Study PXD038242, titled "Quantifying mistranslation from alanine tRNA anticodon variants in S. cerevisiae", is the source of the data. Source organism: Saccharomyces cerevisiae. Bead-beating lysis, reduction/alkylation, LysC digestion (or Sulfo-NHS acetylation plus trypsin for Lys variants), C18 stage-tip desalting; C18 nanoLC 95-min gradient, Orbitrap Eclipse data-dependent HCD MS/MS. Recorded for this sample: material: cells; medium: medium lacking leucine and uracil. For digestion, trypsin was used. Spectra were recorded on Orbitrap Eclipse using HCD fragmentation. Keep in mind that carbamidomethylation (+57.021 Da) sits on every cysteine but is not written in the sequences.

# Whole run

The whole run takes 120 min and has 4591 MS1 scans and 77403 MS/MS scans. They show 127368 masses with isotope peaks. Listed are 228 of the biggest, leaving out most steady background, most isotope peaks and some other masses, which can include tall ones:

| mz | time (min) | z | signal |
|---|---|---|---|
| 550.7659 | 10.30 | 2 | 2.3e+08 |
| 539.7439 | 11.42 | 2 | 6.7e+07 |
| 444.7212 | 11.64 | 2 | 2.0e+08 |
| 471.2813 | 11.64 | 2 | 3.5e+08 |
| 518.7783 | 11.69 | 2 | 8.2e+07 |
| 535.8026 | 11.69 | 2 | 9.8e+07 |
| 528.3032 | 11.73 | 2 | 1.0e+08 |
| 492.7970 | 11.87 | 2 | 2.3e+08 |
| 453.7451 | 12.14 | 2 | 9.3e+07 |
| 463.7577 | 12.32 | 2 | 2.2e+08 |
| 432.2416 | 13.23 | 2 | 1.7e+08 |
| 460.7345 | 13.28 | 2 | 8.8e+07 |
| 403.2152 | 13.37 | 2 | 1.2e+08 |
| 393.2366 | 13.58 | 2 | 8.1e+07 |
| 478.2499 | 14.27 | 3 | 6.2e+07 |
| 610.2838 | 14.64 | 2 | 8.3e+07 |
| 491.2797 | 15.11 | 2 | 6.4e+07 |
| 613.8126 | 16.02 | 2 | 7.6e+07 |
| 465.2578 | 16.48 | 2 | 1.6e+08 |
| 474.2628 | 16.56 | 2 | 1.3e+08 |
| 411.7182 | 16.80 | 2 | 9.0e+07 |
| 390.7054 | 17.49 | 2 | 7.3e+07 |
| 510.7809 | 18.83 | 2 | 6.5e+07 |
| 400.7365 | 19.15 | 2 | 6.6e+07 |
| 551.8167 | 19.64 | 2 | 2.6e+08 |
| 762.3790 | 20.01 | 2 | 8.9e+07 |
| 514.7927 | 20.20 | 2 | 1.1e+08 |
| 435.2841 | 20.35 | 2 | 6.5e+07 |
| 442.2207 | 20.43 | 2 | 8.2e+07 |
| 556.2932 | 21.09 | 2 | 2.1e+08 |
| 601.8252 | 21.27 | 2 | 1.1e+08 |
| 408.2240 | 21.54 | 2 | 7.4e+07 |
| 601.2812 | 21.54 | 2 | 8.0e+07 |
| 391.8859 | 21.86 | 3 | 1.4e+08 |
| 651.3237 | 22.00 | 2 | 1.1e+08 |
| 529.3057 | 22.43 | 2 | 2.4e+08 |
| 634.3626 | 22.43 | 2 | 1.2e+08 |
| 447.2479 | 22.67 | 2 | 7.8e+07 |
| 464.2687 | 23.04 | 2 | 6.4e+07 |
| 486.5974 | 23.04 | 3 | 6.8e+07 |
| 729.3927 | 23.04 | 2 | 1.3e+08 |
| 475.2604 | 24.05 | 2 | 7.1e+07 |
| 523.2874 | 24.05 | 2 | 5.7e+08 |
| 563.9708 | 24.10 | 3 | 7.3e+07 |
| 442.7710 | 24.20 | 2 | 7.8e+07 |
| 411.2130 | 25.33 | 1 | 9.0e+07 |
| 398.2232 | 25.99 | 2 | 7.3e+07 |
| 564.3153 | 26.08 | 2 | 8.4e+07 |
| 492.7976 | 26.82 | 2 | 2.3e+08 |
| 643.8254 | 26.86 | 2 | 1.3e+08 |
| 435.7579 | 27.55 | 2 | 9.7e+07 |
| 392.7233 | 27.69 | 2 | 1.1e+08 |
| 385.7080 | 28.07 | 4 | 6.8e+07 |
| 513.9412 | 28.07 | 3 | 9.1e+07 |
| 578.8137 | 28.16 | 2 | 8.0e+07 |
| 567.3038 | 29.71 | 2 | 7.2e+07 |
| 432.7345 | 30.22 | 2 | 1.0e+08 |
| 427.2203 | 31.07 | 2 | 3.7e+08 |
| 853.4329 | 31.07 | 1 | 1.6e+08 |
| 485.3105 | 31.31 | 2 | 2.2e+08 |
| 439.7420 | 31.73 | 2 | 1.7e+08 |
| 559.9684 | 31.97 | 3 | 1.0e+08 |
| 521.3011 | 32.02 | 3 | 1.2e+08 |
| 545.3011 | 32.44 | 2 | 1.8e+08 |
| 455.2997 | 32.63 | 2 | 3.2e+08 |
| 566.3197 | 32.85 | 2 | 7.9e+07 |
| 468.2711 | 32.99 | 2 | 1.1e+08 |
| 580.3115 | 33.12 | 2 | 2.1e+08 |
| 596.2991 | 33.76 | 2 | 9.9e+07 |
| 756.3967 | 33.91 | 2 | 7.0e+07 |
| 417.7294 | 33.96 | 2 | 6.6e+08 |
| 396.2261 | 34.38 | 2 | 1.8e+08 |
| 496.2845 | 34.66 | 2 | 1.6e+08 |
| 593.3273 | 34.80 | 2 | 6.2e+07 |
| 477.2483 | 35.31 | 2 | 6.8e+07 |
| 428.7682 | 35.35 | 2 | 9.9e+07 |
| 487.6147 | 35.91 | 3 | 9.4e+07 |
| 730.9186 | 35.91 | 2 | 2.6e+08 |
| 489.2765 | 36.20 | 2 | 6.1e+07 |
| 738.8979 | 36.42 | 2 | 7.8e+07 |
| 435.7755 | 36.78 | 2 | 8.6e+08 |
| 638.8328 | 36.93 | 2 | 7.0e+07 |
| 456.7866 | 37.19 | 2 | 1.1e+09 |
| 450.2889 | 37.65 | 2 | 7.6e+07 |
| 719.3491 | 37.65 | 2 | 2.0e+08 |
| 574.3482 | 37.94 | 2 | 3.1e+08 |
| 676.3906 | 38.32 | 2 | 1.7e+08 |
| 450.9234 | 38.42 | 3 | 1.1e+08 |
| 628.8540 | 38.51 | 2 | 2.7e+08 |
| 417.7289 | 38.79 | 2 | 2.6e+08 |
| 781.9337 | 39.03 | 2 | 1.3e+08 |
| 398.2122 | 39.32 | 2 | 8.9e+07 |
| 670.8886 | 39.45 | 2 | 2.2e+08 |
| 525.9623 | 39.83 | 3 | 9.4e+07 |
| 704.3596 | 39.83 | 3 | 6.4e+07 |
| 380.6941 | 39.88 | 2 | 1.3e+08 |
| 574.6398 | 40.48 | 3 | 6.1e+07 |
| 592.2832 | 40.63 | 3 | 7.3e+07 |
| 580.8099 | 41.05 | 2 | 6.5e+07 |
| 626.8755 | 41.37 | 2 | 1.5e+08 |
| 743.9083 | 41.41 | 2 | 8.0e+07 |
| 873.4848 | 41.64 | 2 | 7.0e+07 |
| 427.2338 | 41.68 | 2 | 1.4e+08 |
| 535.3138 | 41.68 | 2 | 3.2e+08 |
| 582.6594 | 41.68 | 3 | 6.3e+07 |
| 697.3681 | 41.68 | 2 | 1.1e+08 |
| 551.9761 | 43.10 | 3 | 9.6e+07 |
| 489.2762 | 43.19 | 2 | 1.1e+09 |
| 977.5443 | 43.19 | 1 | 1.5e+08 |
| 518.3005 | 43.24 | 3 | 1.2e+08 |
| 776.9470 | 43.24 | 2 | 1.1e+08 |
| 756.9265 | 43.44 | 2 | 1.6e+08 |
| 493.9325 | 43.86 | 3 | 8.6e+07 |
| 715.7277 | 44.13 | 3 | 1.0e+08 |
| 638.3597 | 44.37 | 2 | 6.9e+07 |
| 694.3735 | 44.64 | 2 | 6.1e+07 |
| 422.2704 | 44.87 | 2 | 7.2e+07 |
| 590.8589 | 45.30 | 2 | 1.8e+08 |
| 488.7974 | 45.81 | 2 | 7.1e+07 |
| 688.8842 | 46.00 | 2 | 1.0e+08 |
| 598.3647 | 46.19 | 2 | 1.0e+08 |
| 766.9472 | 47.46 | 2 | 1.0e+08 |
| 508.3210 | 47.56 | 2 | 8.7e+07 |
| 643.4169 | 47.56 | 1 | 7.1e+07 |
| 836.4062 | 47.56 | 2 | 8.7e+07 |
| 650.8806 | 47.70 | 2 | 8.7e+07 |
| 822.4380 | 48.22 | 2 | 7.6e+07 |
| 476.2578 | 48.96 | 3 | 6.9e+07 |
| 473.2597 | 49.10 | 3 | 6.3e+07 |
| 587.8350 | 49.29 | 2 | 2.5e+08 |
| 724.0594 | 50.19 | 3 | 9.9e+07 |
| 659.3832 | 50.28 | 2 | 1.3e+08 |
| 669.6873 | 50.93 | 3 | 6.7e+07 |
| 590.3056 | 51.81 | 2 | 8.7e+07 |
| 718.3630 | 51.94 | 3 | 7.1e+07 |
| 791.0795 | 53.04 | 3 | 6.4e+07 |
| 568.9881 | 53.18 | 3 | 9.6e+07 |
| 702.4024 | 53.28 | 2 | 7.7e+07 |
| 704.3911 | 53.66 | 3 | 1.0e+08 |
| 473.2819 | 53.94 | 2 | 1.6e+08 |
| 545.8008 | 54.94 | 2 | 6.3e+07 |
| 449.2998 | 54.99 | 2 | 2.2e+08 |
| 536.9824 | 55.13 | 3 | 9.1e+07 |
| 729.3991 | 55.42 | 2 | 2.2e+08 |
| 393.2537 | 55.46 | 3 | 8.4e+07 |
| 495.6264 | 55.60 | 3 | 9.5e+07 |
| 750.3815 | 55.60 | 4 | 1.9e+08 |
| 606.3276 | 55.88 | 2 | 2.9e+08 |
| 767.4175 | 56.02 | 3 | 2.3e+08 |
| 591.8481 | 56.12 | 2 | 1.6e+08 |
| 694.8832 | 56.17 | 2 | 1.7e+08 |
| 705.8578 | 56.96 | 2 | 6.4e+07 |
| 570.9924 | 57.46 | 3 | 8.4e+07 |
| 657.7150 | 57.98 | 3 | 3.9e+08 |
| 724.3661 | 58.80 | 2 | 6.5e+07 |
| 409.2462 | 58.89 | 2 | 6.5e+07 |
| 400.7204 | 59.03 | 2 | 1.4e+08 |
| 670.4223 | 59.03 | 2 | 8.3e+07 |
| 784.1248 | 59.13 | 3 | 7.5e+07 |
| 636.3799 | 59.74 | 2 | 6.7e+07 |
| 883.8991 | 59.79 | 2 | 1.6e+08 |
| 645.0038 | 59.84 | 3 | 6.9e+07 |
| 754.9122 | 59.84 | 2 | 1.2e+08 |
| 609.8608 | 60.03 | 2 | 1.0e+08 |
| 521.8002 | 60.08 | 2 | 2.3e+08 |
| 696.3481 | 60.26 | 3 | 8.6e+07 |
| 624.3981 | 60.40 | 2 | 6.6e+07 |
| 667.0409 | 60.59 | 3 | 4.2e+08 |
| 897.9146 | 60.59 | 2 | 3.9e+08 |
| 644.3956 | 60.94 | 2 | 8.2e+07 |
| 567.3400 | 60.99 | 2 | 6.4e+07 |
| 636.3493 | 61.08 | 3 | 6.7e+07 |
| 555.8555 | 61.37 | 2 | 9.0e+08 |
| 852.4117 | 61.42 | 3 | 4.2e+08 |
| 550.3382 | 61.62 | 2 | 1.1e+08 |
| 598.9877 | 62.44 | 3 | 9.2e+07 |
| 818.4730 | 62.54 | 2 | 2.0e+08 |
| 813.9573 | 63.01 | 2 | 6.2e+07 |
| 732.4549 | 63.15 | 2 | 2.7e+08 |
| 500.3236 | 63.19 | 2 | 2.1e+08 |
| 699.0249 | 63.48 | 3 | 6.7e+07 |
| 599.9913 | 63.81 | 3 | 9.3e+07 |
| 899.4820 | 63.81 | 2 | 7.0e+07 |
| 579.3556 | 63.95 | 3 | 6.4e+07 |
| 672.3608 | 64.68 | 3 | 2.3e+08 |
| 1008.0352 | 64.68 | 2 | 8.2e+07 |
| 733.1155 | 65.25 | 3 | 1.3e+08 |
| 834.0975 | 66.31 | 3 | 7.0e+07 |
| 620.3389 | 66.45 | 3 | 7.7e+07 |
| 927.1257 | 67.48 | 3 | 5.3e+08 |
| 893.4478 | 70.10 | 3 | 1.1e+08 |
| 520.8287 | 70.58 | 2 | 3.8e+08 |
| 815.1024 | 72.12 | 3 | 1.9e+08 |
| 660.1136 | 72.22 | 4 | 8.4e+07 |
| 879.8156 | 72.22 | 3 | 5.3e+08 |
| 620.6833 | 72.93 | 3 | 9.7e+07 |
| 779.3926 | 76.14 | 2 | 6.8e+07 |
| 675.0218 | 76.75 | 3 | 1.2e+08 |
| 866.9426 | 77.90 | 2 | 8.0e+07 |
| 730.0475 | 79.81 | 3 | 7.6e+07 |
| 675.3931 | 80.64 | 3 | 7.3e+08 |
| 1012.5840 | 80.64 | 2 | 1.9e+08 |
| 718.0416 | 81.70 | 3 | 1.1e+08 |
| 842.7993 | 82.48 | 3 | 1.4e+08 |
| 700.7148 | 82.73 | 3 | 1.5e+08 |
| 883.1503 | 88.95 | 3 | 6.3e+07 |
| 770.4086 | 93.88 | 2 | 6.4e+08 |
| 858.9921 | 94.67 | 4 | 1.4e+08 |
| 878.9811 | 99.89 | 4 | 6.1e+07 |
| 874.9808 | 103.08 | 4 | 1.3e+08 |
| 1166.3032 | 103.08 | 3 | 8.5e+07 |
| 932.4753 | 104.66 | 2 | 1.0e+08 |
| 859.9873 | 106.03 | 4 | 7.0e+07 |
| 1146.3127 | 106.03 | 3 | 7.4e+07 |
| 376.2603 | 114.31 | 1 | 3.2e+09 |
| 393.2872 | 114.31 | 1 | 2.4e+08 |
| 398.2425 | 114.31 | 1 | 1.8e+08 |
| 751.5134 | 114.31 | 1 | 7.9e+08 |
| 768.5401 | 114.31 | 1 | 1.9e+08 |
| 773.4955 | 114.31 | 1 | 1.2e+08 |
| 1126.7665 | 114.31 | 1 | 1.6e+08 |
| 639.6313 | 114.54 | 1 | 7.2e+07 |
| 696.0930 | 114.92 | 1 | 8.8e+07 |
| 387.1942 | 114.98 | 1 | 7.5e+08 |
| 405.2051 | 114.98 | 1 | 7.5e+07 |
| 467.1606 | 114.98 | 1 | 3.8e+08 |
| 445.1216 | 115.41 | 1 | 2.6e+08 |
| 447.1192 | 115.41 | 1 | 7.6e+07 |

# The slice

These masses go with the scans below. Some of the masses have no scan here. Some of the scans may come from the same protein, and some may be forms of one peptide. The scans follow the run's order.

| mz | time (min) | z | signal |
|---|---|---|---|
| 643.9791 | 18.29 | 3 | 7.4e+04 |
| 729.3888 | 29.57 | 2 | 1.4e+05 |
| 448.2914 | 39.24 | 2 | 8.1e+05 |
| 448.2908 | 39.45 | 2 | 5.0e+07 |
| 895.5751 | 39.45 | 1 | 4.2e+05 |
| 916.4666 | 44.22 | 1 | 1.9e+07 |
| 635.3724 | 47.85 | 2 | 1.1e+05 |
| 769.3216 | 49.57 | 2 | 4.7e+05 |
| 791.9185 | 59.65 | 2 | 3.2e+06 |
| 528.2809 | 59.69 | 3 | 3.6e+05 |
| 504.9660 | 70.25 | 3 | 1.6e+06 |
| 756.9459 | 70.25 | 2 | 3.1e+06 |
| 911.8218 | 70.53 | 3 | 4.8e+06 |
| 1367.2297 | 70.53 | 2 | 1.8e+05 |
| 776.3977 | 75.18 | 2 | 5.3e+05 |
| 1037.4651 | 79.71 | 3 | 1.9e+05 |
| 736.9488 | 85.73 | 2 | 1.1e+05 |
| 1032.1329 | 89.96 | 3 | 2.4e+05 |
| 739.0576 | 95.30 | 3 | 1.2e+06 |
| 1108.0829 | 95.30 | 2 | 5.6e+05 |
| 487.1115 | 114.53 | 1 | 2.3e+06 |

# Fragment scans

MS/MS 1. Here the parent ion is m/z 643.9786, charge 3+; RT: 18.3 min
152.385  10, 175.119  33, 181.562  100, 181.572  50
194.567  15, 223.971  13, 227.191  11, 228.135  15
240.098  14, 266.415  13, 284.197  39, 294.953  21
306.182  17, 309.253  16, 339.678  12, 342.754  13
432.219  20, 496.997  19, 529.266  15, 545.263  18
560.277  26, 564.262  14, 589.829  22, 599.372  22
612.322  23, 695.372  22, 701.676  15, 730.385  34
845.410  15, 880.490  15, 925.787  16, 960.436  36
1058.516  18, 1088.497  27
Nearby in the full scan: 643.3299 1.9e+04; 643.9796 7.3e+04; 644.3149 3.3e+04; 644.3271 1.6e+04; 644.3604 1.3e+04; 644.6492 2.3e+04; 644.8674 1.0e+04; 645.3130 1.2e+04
Proposed sequence: IK[Acetyl]TEQAEQDDK[Acetyl]QEQR
Reliability: good, 90%
Other contenders: none
Source protein: Kelch repeat-containing protein 2 (KEL2, P50090)
Ions assigned: y1 at 175.119 | y3 at 432.219 | y4 at 560.277 | y5 at 730.385 | y6 at 845.410 | y7 at 960.436 | y8 at 1088.497 | b2 at 284.197 | b6-H2O at 695.372

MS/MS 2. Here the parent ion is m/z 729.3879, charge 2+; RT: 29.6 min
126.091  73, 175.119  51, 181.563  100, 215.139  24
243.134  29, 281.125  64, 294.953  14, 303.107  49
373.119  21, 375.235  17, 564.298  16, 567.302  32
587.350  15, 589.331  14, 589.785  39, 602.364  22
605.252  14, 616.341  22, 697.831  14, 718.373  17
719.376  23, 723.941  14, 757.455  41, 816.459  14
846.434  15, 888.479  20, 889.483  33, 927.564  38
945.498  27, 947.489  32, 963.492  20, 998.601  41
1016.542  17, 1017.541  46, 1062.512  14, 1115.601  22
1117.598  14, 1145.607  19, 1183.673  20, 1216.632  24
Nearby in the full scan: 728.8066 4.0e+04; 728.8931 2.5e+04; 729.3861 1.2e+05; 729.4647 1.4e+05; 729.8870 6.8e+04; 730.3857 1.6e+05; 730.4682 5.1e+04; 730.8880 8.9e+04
Proposed sequence: LEAQQK[Acetyl]ELETAR
Reliability: firm, 99%
Other contenders: none
Source protein: Kelch repeat-containing protein 2 (KEL2, P50090)
Ions assigned: y1 at 175.119 | y5 at 589.331 | y6 at 718.373 | y7 at 888.479 | y8 at 1016.542 | b2 at 243.134 | a2 at 215.139 | Imm-K(ac)-NH3 at 126.091

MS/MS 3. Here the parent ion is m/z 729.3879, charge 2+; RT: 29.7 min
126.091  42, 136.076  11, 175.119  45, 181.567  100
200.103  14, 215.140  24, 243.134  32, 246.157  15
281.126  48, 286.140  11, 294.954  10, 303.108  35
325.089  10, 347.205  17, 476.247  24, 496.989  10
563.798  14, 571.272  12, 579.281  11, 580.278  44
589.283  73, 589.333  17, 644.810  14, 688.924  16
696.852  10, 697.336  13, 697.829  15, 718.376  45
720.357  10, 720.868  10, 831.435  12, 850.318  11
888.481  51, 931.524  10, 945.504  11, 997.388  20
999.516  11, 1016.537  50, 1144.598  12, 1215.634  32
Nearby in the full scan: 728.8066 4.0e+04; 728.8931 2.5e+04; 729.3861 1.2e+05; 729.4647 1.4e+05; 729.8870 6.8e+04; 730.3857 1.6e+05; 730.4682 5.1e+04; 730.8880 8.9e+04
The same precursor as scan 2 and at about the same time. The peaks in common include that scan's b2, y1, y5, y6, y7 and y8.
Proposed sequence: LEAQQK[Acetyl]ELETAR
Reliability: firm, 99%
Other contenders: none
Source protein: Kelch repeat-containing protein 2 (KEL2, P50090)
Ions assigned: y1 at 175.119 | y2 at 246.157 | y3 at 347.205 | y4 at 476.247 | y5 at 589.333 | y6 at 718.376 | y7 at 888.481 | y8 at 1016.537 | y9 at 1144.598 | y10 at 1215.634 | b2 at 243.134 | y8-NH3 at 999.516 | y9-H2O(2+) at 563.798 | a2 at 215.140 | prec-NH3(2+) at 720.868 | internal AQ at 200.103 | Imm-K(ac)-NH3 at 126.091

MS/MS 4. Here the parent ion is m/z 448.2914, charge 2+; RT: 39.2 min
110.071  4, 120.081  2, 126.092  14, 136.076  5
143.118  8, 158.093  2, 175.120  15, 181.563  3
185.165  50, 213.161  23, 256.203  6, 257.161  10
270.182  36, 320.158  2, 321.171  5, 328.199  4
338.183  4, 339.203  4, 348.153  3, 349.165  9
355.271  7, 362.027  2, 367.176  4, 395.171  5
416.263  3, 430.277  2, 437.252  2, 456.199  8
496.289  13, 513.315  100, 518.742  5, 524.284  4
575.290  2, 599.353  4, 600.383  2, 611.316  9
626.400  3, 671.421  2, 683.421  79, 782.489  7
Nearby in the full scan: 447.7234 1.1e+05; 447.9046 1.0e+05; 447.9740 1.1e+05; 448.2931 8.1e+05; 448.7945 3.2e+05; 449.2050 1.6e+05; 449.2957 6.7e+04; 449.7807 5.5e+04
Proposed sequence: LVGIPAK[Acetyl]R
Reliability: firm, 99%
Other contenders: none
Source protein: Import motor subunit, mitochondrial (SSC1, P0CS90)
Ions assigned: y1 at 175.120 | y3 at 416.263 | y4 at 513.315 | y4(2+) at 257.161 | y5 at 626.400 | y6 at 683.421 | y7 at 782.489 | b2 at 213.161 | b3 at 270.182 | y1-NH3 at 158.093 | y2-NH3 at 328.199 | y4-NH3 at 496.289 | a2 at 185.165 | internal PAK[Acetyl] at 339.203 | Imm-K(ac)-NH3 at 126.092 | Imm-K(ac) at 143.118

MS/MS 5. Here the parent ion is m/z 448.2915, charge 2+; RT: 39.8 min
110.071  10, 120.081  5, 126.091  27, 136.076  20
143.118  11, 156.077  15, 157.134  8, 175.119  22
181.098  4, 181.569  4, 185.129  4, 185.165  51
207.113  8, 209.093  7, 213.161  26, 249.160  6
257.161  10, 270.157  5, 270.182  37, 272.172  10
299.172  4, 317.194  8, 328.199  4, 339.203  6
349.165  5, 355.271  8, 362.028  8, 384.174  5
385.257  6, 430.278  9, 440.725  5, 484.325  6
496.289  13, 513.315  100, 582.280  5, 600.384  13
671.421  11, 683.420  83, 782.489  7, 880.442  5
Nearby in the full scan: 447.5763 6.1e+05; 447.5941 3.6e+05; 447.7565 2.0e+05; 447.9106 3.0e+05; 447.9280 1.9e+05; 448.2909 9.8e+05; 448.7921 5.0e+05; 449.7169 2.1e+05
The same precursor as scan 4. Shared peaks include that scan's b2, b3, y1, y4, y4(2+), y6 and y7.
Proposed sequence: LVGIPAK[Acetyl]R
Reliability: firm, 99%
Other contenders: none
Source protein: Import motor subunit, mitochondrial (SSC1, P0CS90)
Ions assigned: y1 at 175.119 | y4 at 513.315 | y4(2+) at 257.161 | y6 at 683.420 | y7 at 782.489 | b2 at 213.161 | b3 at 270.182 | y2-NH3 at 328.199 | y4-NH3 at 496.289 | a2 at 185.165 | internal PAK[Acetyl] at 339.203 | Imm-K(ac)-NH3 at 126.091 | Imm-K(ac) at 143.118

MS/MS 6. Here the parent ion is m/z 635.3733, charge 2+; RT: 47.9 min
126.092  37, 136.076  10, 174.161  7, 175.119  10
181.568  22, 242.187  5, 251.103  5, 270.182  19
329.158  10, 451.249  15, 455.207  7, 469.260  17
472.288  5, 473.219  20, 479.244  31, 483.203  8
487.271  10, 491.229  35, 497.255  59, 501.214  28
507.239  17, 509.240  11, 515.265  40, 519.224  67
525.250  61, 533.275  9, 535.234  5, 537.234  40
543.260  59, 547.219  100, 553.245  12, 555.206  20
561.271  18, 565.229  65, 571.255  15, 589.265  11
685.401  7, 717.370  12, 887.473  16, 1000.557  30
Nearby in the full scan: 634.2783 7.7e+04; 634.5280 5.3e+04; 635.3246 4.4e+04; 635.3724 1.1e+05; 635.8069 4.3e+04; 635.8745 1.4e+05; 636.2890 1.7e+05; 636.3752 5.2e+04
Proposed sequence: VK[Acetyl]LK[Acetyl]NSPFPR
Reliability: tentative, 40%
Other contenders: none
Source protein: Kelch repeat-containing protein 2 (KEL2, P50090), if the peptide is right
Ions assigned: y1 at 175.119 | y6 at 717.370 | y7 at 887.473 | y8 at 1000.557 | b2 at 270.182 | a2 at 242.187 | Imm-K(ac)-NH3 at 126.092

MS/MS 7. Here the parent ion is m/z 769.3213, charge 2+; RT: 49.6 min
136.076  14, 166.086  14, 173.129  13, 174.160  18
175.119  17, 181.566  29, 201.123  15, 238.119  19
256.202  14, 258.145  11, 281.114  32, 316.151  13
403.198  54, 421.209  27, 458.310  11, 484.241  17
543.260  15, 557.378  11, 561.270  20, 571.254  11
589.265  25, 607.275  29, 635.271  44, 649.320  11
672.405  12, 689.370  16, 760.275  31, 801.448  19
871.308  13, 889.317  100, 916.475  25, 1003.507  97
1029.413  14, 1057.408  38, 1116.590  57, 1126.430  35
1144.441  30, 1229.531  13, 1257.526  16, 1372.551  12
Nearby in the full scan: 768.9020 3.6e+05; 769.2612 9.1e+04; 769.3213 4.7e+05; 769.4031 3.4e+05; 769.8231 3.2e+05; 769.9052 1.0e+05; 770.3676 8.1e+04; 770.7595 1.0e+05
Proposed sequence: EREDDDEPASLDF
Reliability: firm, 99%
Other contenders: none
Source protein: DNA primase small subunit (PRI1, P10363)
Ions assigned: y1 at 166.086 | y2 at 281.114 | y6 at 649.320 | b6 at 760.275 | b7 at 889.317 | b9 at 1057.408 | b10 at 1144.441 | b11 at 1257.526 | b12 at 1372.551 | b7-H2O at 871.308 | b10-H2O at 1126.430 | a9 at 1029.413 | a11 at 1229.531 | internal SLD at 316.151 | internal PASLD at 484.241

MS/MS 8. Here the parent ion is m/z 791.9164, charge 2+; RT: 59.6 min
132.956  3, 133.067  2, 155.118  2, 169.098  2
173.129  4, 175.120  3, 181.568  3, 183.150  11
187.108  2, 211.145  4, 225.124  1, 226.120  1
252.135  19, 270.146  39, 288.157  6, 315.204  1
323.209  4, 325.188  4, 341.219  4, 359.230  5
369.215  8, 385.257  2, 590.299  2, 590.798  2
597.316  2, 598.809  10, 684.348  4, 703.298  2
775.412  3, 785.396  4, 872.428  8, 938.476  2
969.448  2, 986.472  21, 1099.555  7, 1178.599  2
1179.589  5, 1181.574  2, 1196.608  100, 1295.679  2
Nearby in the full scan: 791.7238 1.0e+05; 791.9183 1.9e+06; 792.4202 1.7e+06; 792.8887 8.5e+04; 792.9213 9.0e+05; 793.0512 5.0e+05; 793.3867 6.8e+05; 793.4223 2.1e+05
Proposed sequence: VSTVPINSTSFQFR
Reliability: firm, 99%
Other contenders: none
Source protein: MYG1 protein YER156C (YER156C, P40093)
Ions assigned: y1 at 175.120 | y4 at 597.316 | y5 at 684.348 | y6 at 785.396 | y7 at 872.428 | y8 at 986.472 | y9 at 1099.555 | y10 at 1196.608 | y10(2+) at 598.809 | y11 at 1295.679 | b2 at 187.108 | b3 at 288.157 | y8-NH3 at 969.448 | y10-H2O at 1178.599 | y10-NH3 at 1179.589 | y10-NH3(2+) at 590.299 | b2-H2O at 169.098 | b3-H2O at 270.146 | b4-H2O at 369.215 | internal PI-CO at 183.150 | internal PI at 211.145 | internal PIN at 325.188 | y10-NH3(2+) iso1 at 590.798

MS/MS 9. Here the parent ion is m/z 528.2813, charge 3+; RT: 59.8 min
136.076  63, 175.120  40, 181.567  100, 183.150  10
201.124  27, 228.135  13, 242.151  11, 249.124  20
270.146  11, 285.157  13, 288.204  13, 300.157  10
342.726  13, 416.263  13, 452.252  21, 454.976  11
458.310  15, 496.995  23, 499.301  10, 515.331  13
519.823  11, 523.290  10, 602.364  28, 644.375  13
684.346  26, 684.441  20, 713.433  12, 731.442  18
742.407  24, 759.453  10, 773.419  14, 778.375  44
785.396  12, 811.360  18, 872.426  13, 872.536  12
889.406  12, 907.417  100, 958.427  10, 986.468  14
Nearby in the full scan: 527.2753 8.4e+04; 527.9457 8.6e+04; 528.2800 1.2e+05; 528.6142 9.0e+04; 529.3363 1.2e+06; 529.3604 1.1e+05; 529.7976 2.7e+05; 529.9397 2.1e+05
Same neutral mass as scan 8, at another charge and at about the same time. Shared peaks include scan 8's y1, y5, y6, y7 and y8.
Proposed sequence: VSTVPINSTSFQFR
Reliability: good, 90%
Other contenders: none
Source protein: MYG1 protein YER156C (YER156C, P40093)
Ions assigned: y1 at 175.120 | y5 at 684.346 | y6 at 785.396 | y7 at 872.426 | y8 at 986.468 | b3-H2O at 270.146

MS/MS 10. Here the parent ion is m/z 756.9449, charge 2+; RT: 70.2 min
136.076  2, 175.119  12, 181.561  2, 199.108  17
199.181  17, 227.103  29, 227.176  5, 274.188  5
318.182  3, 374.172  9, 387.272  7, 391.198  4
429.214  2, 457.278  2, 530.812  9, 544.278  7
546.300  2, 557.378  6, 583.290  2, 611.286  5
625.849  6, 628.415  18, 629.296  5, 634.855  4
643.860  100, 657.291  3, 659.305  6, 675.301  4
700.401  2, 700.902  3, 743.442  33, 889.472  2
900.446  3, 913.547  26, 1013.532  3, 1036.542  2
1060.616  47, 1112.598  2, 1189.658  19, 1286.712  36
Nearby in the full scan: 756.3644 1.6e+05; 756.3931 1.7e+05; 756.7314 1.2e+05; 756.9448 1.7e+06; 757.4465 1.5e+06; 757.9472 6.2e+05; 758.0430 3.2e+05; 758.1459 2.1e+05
Proposed sequence: LLPEFK[Acetyl]DAK[Acetyl]LVR
Reliability: good, 90%
Other contenders: none
Source protein: MYG1 protein YER156C (YER156C, P40093)
Ions assigned: y1 at 175.119 | y2 at 274.188 | y3 at 387.272 | y4 at 557.378 | y5 at 628.415 | y6 at 743.442 | y7 at 913.547 | y7(2+) at 457.278 | y8 at 1060.616 | y8(2+) at 530.812 | y9 at 1189.658 | y10 at 1286.712 | y10(2+) at 643.860 | y11(2+) at 700.401 | b2 at 227.176 | y10-H2O(2+) at 634.855 | a2 at 199.181 | internal PE-CO at 199.108 | internal PE at 227.103 | internal FK[Acetyl] at 318.182 | internal PEF at 374.172 | internal PEFK[Acetyl] at 544.278 | internal PEFK[Acetyl]D at 659.305 | y11(2+) iso1 at 700.902

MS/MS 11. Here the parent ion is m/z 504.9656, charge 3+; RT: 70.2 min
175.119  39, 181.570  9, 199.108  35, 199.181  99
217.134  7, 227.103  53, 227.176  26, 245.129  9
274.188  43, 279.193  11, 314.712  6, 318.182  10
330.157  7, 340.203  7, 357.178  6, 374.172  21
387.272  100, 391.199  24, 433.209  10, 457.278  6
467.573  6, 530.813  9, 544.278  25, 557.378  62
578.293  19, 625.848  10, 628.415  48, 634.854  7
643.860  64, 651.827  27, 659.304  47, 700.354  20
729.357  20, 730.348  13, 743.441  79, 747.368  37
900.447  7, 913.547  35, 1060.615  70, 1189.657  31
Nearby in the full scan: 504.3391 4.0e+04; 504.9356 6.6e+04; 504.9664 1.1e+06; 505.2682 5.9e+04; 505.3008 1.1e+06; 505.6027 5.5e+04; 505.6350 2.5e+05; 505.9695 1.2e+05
Same neutral mass as scan 10, in a different charge state and at about the same time. Recurring here: that scan's y5, y6, y7, y7(2+), y8, y8(2+), y9 and y10(2+).
Proposed sequence: LLPEFK[Acetyl]DAK[Acetyl]LVR
Reliability: good, 90%
Other contenders: none
Source protein: MYG1 protein YER156C (YER156C, P40093)
Ions assigned: y1 at 175.119 | y2 at 274.188 | y3 at 387.272 | y4 at 557.378 | y4(2+) at 279.193 | y5 at 628.415 | y5(2+) at 314.712 | y6 at 743.441 | y7 at 913.547 | y7(2+) at 457.278 | y8 at 1060.615 | y8(2+) at 530.813 | y9 at 1189.657 | y10(2+) at 643.860 | b2 at 227.176 | y10-H2O(2+) at 634.854 | a2 at 199.181 | internal PE-CO at 199.108 | internal PE at 227.103 | internal FK[Acetyl] at 318.182 | internal K[Acetyl]DA at 357.178 | internal PEF at 374.172 | internal FK[Acetyl]D at 433.209 | internal PEFK[Acetyl] at 544.278 | internal PEFK[Acetyl]D at 659.304

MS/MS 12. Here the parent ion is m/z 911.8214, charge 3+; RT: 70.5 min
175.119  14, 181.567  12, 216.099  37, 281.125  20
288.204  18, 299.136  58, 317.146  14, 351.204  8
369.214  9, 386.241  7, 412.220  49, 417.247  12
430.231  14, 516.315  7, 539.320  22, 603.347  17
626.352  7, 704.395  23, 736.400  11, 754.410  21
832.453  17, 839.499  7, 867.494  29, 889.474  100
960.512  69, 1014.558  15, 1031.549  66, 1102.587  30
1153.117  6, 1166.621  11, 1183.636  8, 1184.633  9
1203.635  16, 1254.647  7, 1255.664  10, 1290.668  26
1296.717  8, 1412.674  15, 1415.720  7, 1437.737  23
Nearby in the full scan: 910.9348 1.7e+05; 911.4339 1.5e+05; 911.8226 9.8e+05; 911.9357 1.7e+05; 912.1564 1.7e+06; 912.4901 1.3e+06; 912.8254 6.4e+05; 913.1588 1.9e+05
Proposed sequence: NTTIPTK[Acetyl]K[Acetyl]SQIFSTAAAGQTSVEIR
Reliability: good, 90%
Other contenders: none
Source protein: Import motor subunit, mitochondrial (SSC1, P0CS90)
Ions assigned: y1 at 175.119 | y2 at 288.204 | y3 at 417.247 | y4 at 516.315 | y5 at 603.347 | y6 at 704.395 | y7 at 832.453 | y8 at 889.474 | y9 at 960.512 | y10 at 1031.549 | y11 at 1102.587 | y12 at 1203.635 | y13 at 1290.668 | y14 at 1437.737 | b2 at 216.099 | b3 at 317.146 | b4 at 430.231 | b10 at 1183.636 | b11 at 1296.717 | b3-H2O at 299.136 | b4-H2O at 412.220 | internal PTK[Acetyl]-H2O at 351.204 | internal PTK[Acetyl] at 369.214 | internal PTK[Acetyl]K[Acetyl] at 539.320 | internal PTK[Acetyl]K[Acetyl]S at 626.352 | internal PTK[Acetyl]K[Acetyl]SQ at 754.410 | b10 iso1 at 1184.633

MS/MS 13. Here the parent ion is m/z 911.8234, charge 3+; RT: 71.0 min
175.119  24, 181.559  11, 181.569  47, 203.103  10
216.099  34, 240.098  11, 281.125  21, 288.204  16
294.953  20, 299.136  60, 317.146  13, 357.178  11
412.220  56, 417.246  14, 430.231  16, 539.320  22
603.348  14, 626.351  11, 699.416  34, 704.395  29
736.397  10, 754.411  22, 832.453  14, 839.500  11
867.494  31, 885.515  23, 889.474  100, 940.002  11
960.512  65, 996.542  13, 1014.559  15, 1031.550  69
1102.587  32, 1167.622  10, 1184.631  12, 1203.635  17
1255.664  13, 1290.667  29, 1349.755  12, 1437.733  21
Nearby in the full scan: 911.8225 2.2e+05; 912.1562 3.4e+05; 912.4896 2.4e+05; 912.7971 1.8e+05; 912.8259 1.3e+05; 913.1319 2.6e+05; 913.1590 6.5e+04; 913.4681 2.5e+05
The same precursor as scan 12. The peaks in common include that scan's y7, y8, y9, y10, y11, y12, y13 and y14.
Proposed sequence: NTTIPTK[Acetyl]K[Acetyl]SQIFSTAAAGQTSVEIR
Reliability: good, 90%
Other contenders: none
Source protein: Import motor subunit, mitochondrial (SSC1, P0CS90)
Ions assigned: y1 at 175.119 | y2 at 288.204 | y3 at 417.246 | y5 at 603.348 | y6 at 704.395 | y7 at 832.453 | y8 at 889.474 | y9 at 960.512 | y10 at 1031.550 | y11 at 1102.587 | y12 at 1203.635 | y13 at 1290.667 | y14 at 1437.733 | b2 at 216.099 | b3 at 317.146 | b4 at 430.231 | b3-H2O at 299.136 | b4-H2O at 412.220 | internal TT at 203.103 | internal PTK[Acetyl]K[Acetyl] at 539.320 | internal PTK[Acetyl]K[Acetyl]S at 626.351 | internal PTK[Acetyl]K[Acetyl]SQ at 754.411

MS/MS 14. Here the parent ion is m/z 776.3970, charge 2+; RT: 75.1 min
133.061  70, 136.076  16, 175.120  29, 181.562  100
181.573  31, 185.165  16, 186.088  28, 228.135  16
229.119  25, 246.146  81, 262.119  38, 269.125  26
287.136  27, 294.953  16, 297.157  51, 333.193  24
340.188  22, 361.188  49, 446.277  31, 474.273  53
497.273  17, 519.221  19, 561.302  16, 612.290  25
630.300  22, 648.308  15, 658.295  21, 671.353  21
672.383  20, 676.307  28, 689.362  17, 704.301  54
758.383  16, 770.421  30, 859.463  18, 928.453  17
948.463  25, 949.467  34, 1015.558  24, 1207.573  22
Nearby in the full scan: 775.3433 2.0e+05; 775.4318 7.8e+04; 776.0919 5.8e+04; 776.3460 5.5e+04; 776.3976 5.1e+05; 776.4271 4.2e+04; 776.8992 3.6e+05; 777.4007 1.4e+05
Proposed sequence: GQTYSPAQIGGFVLN
Reliability: good, 90%
Other contenders: none
Source protein: Import motor subunit, mitochondrial (SSC1, P0CS90)
Ions assigned: y1 at 133.061 | y2 at 246.146 | y10 at 1015.558 | b2 at 186.088 | b3 at 287.136 | b12 at 1207.573 | y2-H2O at 228.135 | y2-NH3 at 229.119 | y4-H2O at 474.273 | b3-H2O at 269.125 | b5-H2O at 519.221 | b9-H2O at 928.453 | internal GGF at 262.119 | internal PAQ at 297.157 | internal GGFV at 361.188 | Imm-Y at 136.076

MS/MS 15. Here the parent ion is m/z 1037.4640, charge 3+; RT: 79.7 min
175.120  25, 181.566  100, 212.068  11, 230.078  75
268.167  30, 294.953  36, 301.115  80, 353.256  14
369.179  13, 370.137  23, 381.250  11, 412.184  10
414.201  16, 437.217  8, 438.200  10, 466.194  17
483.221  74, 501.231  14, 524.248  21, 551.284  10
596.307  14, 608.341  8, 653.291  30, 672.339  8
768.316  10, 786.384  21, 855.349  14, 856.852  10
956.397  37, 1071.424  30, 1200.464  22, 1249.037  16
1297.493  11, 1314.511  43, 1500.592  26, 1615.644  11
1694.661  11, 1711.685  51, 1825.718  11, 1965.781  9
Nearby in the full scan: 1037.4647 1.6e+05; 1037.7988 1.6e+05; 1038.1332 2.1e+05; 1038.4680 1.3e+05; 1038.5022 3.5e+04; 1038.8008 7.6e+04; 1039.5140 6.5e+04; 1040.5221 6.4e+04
Proposed sequence: DNAISIPGIISGM[Oxidation]NPNWNEDTSDESFDR
Reliability: firm, 98%
Other contenders: none
Source protein: MYG1 protein YER156C (YER156C, P40093)
Ions assigned: y1 at 175.120 | y3 at 437.217 | y4 at 524.248 | y5 at 653.291 | y6 at 768.316 | y7 at 855.349 | y8 at 956.397 | y9 at 1071.424 | y10 at 1200.464 | y11 at 1314.511 | y12 at 1500.592 | y14 at 1711.685 | y15 at 1825.718 | y22(2+) at 1249.037 | b2 at 230.078 | b3 at 301.115 | b4 at 414.201 | b5 at 501.231 | y11-NH3 at 1297.493 | y14-NH3 at 1694.661 | y17-CH4SO at 1965.781 | b2-H2O at 212.068 | b5-H2O at 483.221 | b6-H2O at 596.307 | internal IPG at 268.167 | internal IPGI at 381.250

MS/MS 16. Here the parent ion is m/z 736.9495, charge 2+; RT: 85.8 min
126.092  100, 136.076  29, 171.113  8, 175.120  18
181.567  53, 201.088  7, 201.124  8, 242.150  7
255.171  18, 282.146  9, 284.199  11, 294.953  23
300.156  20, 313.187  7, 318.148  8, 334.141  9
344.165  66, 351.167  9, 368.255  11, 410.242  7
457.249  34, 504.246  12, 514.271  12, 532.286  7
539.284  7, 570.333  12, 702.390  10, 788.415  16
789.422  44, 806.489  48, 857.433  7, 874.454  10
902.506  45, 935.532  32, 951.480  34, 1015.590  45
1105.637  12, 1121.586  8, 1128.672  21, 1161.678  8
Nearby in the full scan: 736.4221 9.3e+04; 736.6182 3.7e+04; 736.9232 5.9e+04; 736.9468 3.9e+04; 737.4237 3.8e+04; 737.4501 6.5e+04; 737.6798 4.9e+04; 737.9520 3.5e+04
Proposed sequence: [Acetyl]-VLLK[Acetyl]EPVQPLPR
Reliability: fair, 80%
Other contenders: none
Source protein: Serine/threonine-protein kinase TOS3 (TOS3, P43637), if the peptide is right
Ions assigned: y1 at 175.120 | y7 at 806.489 | y8 at 935.532 | y9 at 1105.637 | b2 at 255.171 | b3 at 368.255 | Imm-K(ac)-NH3 at 126.092

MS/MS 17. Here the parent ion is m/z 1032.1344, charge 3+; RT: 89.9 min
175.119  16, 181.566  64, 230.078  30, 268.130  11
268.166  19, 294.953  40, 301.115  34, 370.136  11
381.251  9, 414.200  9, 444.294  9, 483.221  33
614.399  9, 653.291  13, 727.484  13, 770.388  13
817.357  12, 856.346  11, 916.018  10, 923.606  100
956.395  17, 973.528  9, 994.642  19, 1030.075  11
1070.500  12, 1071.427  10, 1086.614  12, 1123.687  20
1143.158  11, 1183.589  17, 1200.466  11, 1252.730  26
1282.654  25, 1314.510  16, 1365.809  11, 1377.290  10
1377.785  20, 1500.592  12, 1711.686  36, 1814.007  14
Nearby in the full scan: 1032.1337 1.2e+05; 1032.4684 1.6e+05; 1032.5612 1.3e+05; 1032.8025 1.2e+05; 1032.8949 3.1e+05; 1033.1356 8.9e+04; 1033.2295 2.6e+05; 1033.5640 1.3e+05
Relative to scan 15, the neutral mass is about 15.99 Da lighter. Recurring here: that scan's y1, y5, y8, y9, y10, y11, y12 and y14.
Proposed sequence: DNAISIPGIISGMNPNWNEDTSDESFDR
Reliability: good, 90%
Other contenders: none
Source protein: MYG1 protein YER156C (YER156C, P40093)
Ions assigned: y1 at 175.119 | y5 at 653.291 | y8 at 956.395 | y9 at 1071.427 | y10 at 1200.466 | y11 at 1314.510 | y12 at 1500.592 | y14 at 1711.686 | y14(2+) at 856.346 | b2 at 230.078 | b3 at 301.115 | b4 at 414.200 | b5-H2O at 483.221 | internal IPG at 268.166 | internal IPGI at 381.251

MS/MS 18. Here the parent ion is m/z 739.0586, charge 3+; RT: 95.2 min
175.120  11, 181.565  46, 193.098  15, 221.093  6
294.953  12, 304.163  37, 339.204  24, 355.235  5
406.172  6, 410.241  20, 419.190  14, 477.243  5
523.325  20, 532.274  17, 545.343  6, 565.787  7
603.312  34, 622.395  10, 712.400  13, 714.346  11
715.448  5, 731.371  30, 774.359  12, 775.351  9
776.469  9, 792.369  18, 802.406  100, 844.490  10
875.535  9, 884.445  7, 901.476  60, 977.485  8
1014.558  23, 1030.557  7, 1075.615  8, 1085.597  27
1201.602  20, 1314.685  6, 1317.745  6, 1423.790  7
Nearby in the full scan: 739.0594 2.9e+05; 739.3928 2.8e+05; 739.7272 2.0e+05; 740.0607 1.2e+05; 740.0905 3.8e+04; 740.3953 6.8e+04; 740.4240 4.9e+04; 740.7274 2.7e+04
Proposed sequence: GYGQSWLPAK[Acetyl]ALVAQAIDER
Reliability: firm, 99%
Other contenders: none
Source protein: MYG1 protein YER156C (YER156C, P40093)
Ions assigned: y1 at 175.120 | y2 at 304.163 | y3 at 419.190 | y4 at 532.274 | y5 at 603.312 | y6 at 731.371 | y7 at 802.406 | y8 at 901.476 | y9 at 1014.558 | y10 at 1085.597 | y13 at 1423.790 | y13(2+) at 712.400 | b2 at 221.093 | b4 at 406.172 | b7 at 792.369 | b10(2+) at 565.787 | b11 at 1201.602 | b12 at 1314.685 | y6-NH3 at 714.346 | y8-NH3 at 884.445 | b7-H2O at 774.359 | a2 at 193.098 | internal PAK[Acetyl] at 339.204 | internal K[Acetyl]AL at 355.235 | internal PAK[Acetyl]A at 410.241 | internal PAK[Acetyl]AL at 523.325 | internal PAK[Acetyl]ALV at 622.395

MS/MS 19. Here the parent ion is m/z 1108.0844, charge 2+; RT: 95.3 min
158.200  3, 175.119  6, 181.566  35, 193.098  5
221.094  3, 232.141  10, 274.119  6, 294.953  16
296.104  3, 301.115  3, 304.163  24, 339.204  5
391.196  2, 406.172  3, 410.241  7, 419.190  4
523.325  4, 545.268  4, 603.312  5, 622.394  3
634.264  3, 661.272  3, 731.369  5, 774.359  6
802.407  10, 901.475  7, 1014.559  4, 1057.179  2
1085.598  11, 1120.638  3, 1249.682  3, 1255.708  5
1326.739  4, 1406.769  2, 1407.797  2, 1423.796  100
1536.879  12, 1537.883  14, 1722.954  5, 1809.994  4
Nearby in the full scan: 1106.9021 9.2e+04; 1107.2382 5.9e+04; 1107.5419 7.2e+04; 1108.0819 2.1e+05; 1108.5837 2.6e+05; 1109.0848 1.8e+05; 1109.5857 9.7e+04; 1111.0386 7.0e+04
The same neutral mass as scan 18, in a different charge state and at about the same time. The peaks in common include scan 18's y3, y5, y6, y7, y8, y9, y10 and y13.
Proposed sequence: GYGQSWLPAK[Acetyl]ALVAQAIDER
Reliability: firm, 99%
Other contenders: none
Source protein: MYG1 protein YER156C (YER156C, P40093)
Ions assigned: y1 at 175.119 | y2 at 304.163 | y3 at 419.190 | y5 at 603.312 | y6 at 731.369 | y7 at 802.407 | y8 at 901.475 | y9 at 1014.559 | y10 at 1085.598 | y11 at 1255.708 | y12 at 1326.739 | y13 at 1423.796 | y14 at 1536.879 | y15 at 1722.954 | y16 at 1809.994 | b2 at 221.094 | b4 at 406.172 | y13-NH3 at 1406.769 | b6-H2O at 661.272 | b7-H2O at 774.359 | a2 at 193.098 | internal SW at 274.119 | internal PAK[Acetyl] at 339.204 | internal PAK[Acetyl]A at 410.241 | internal PAK[Acetyl]AL at 523.325 | internal PAK[Acetyl]ALV at 622.394 | y14 iso1 at 1537.883

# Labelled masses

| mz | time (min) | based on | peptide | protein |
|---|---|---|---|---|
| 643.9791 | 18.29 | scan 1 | IK[Acetyl]TEQAEQDDK[Acetyl]QEQR | KEL2 |
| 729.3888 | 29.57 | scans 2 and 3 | LEAQQK[Acetyl]ELETAR | KEL2 |
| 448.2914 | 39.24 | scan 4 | LVGIPAK[Acetyl]R | SSC1 |
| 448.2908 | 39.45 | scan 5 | LVGIPAK[Acetyl]R | SSC1 |
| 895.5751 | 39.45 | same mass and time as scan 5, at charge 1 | LVGIPAK[Acetyl]R | SSC1 |
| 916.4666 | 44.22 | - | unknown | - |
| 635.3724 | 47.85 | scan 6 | VK[Acetyl]LK[Acetyl]NSPFPR (only a guess) | KEL2, if the peptide is right |
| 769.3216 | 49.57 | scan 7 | EREDDDEPASLDF | PRI1 |
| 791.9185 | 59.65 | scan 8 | VSTVPINSTSFQFR | YER156C |
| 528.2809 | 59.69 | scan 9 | VSTVPINSTSFQFR | YER156C |
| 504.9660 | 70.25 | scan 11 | LLPEFK[Acetyl]DAK[Acetyl]LVR | YER156C |
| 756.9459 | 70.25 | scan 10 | LLPEFK[Acetyl]DAK[Acetyl]LVR | YER156C |
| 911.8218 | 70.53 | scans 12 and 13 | NTTIPTK[Acetyl]K[Acetyl]SQIFSTAAAGQTSVEIR | SSC1 |
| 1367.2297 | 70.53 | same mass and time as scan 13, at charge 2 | NTTIPTK[Acetyl]K[Acetyl]SQIFSTAAAGQTSVEIR | SSC1 |
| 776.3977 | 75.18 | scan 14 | GQTYSPAQIGGFVLN | SSC1 |
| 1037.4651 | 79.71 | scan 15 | DNAISIPGIISGM[Oxidation]NPNWNEDTSDESFDR | YER156C |
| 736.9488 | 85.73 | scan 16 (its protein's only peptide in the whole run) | [Acetyl]-VLLK[Acetyl]EPVQPLPR (uncertain) | TOS3, if the peptide is right (rests on one peptide) |
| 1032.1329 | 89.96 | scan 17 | DNAISIPGIISGMNPNWNEDTSDESFDR | YER156C |
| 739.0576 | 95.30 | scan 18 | GYGQSWLPAK[Acetyl]ALVAQAIDER | YER156C |
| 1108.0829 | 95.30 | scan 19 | GYGQSWLPAK[Acetyl]ALVAQAIDER | YER156C |
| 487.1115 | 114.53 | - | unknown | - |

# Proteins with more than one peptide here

- Scans 1, 2 and 3: 2 peptides of Kelch repeat-containing protein 2 (KEL2, P50090). These scans cover residues 565-576 and 817-831 of its 882 residues. Scan 6 may belong here too.
- Scans 4, 5, 12, 13 and 14: 3 peptides of Import motor subunit, mitochondrial (SSC1, P0CS90). These scans cover residues 77-84, 135-149 and 438-462 of its 654 residues.
- Scans 8, 9, 10, 11, 15, 17, 18 and 19: 4 peptides of MYG1 protein YER156C (YER156C, P40093). These scans cover residues 37-48, 160-187, 206-225 and 274-287 of its 338 residues.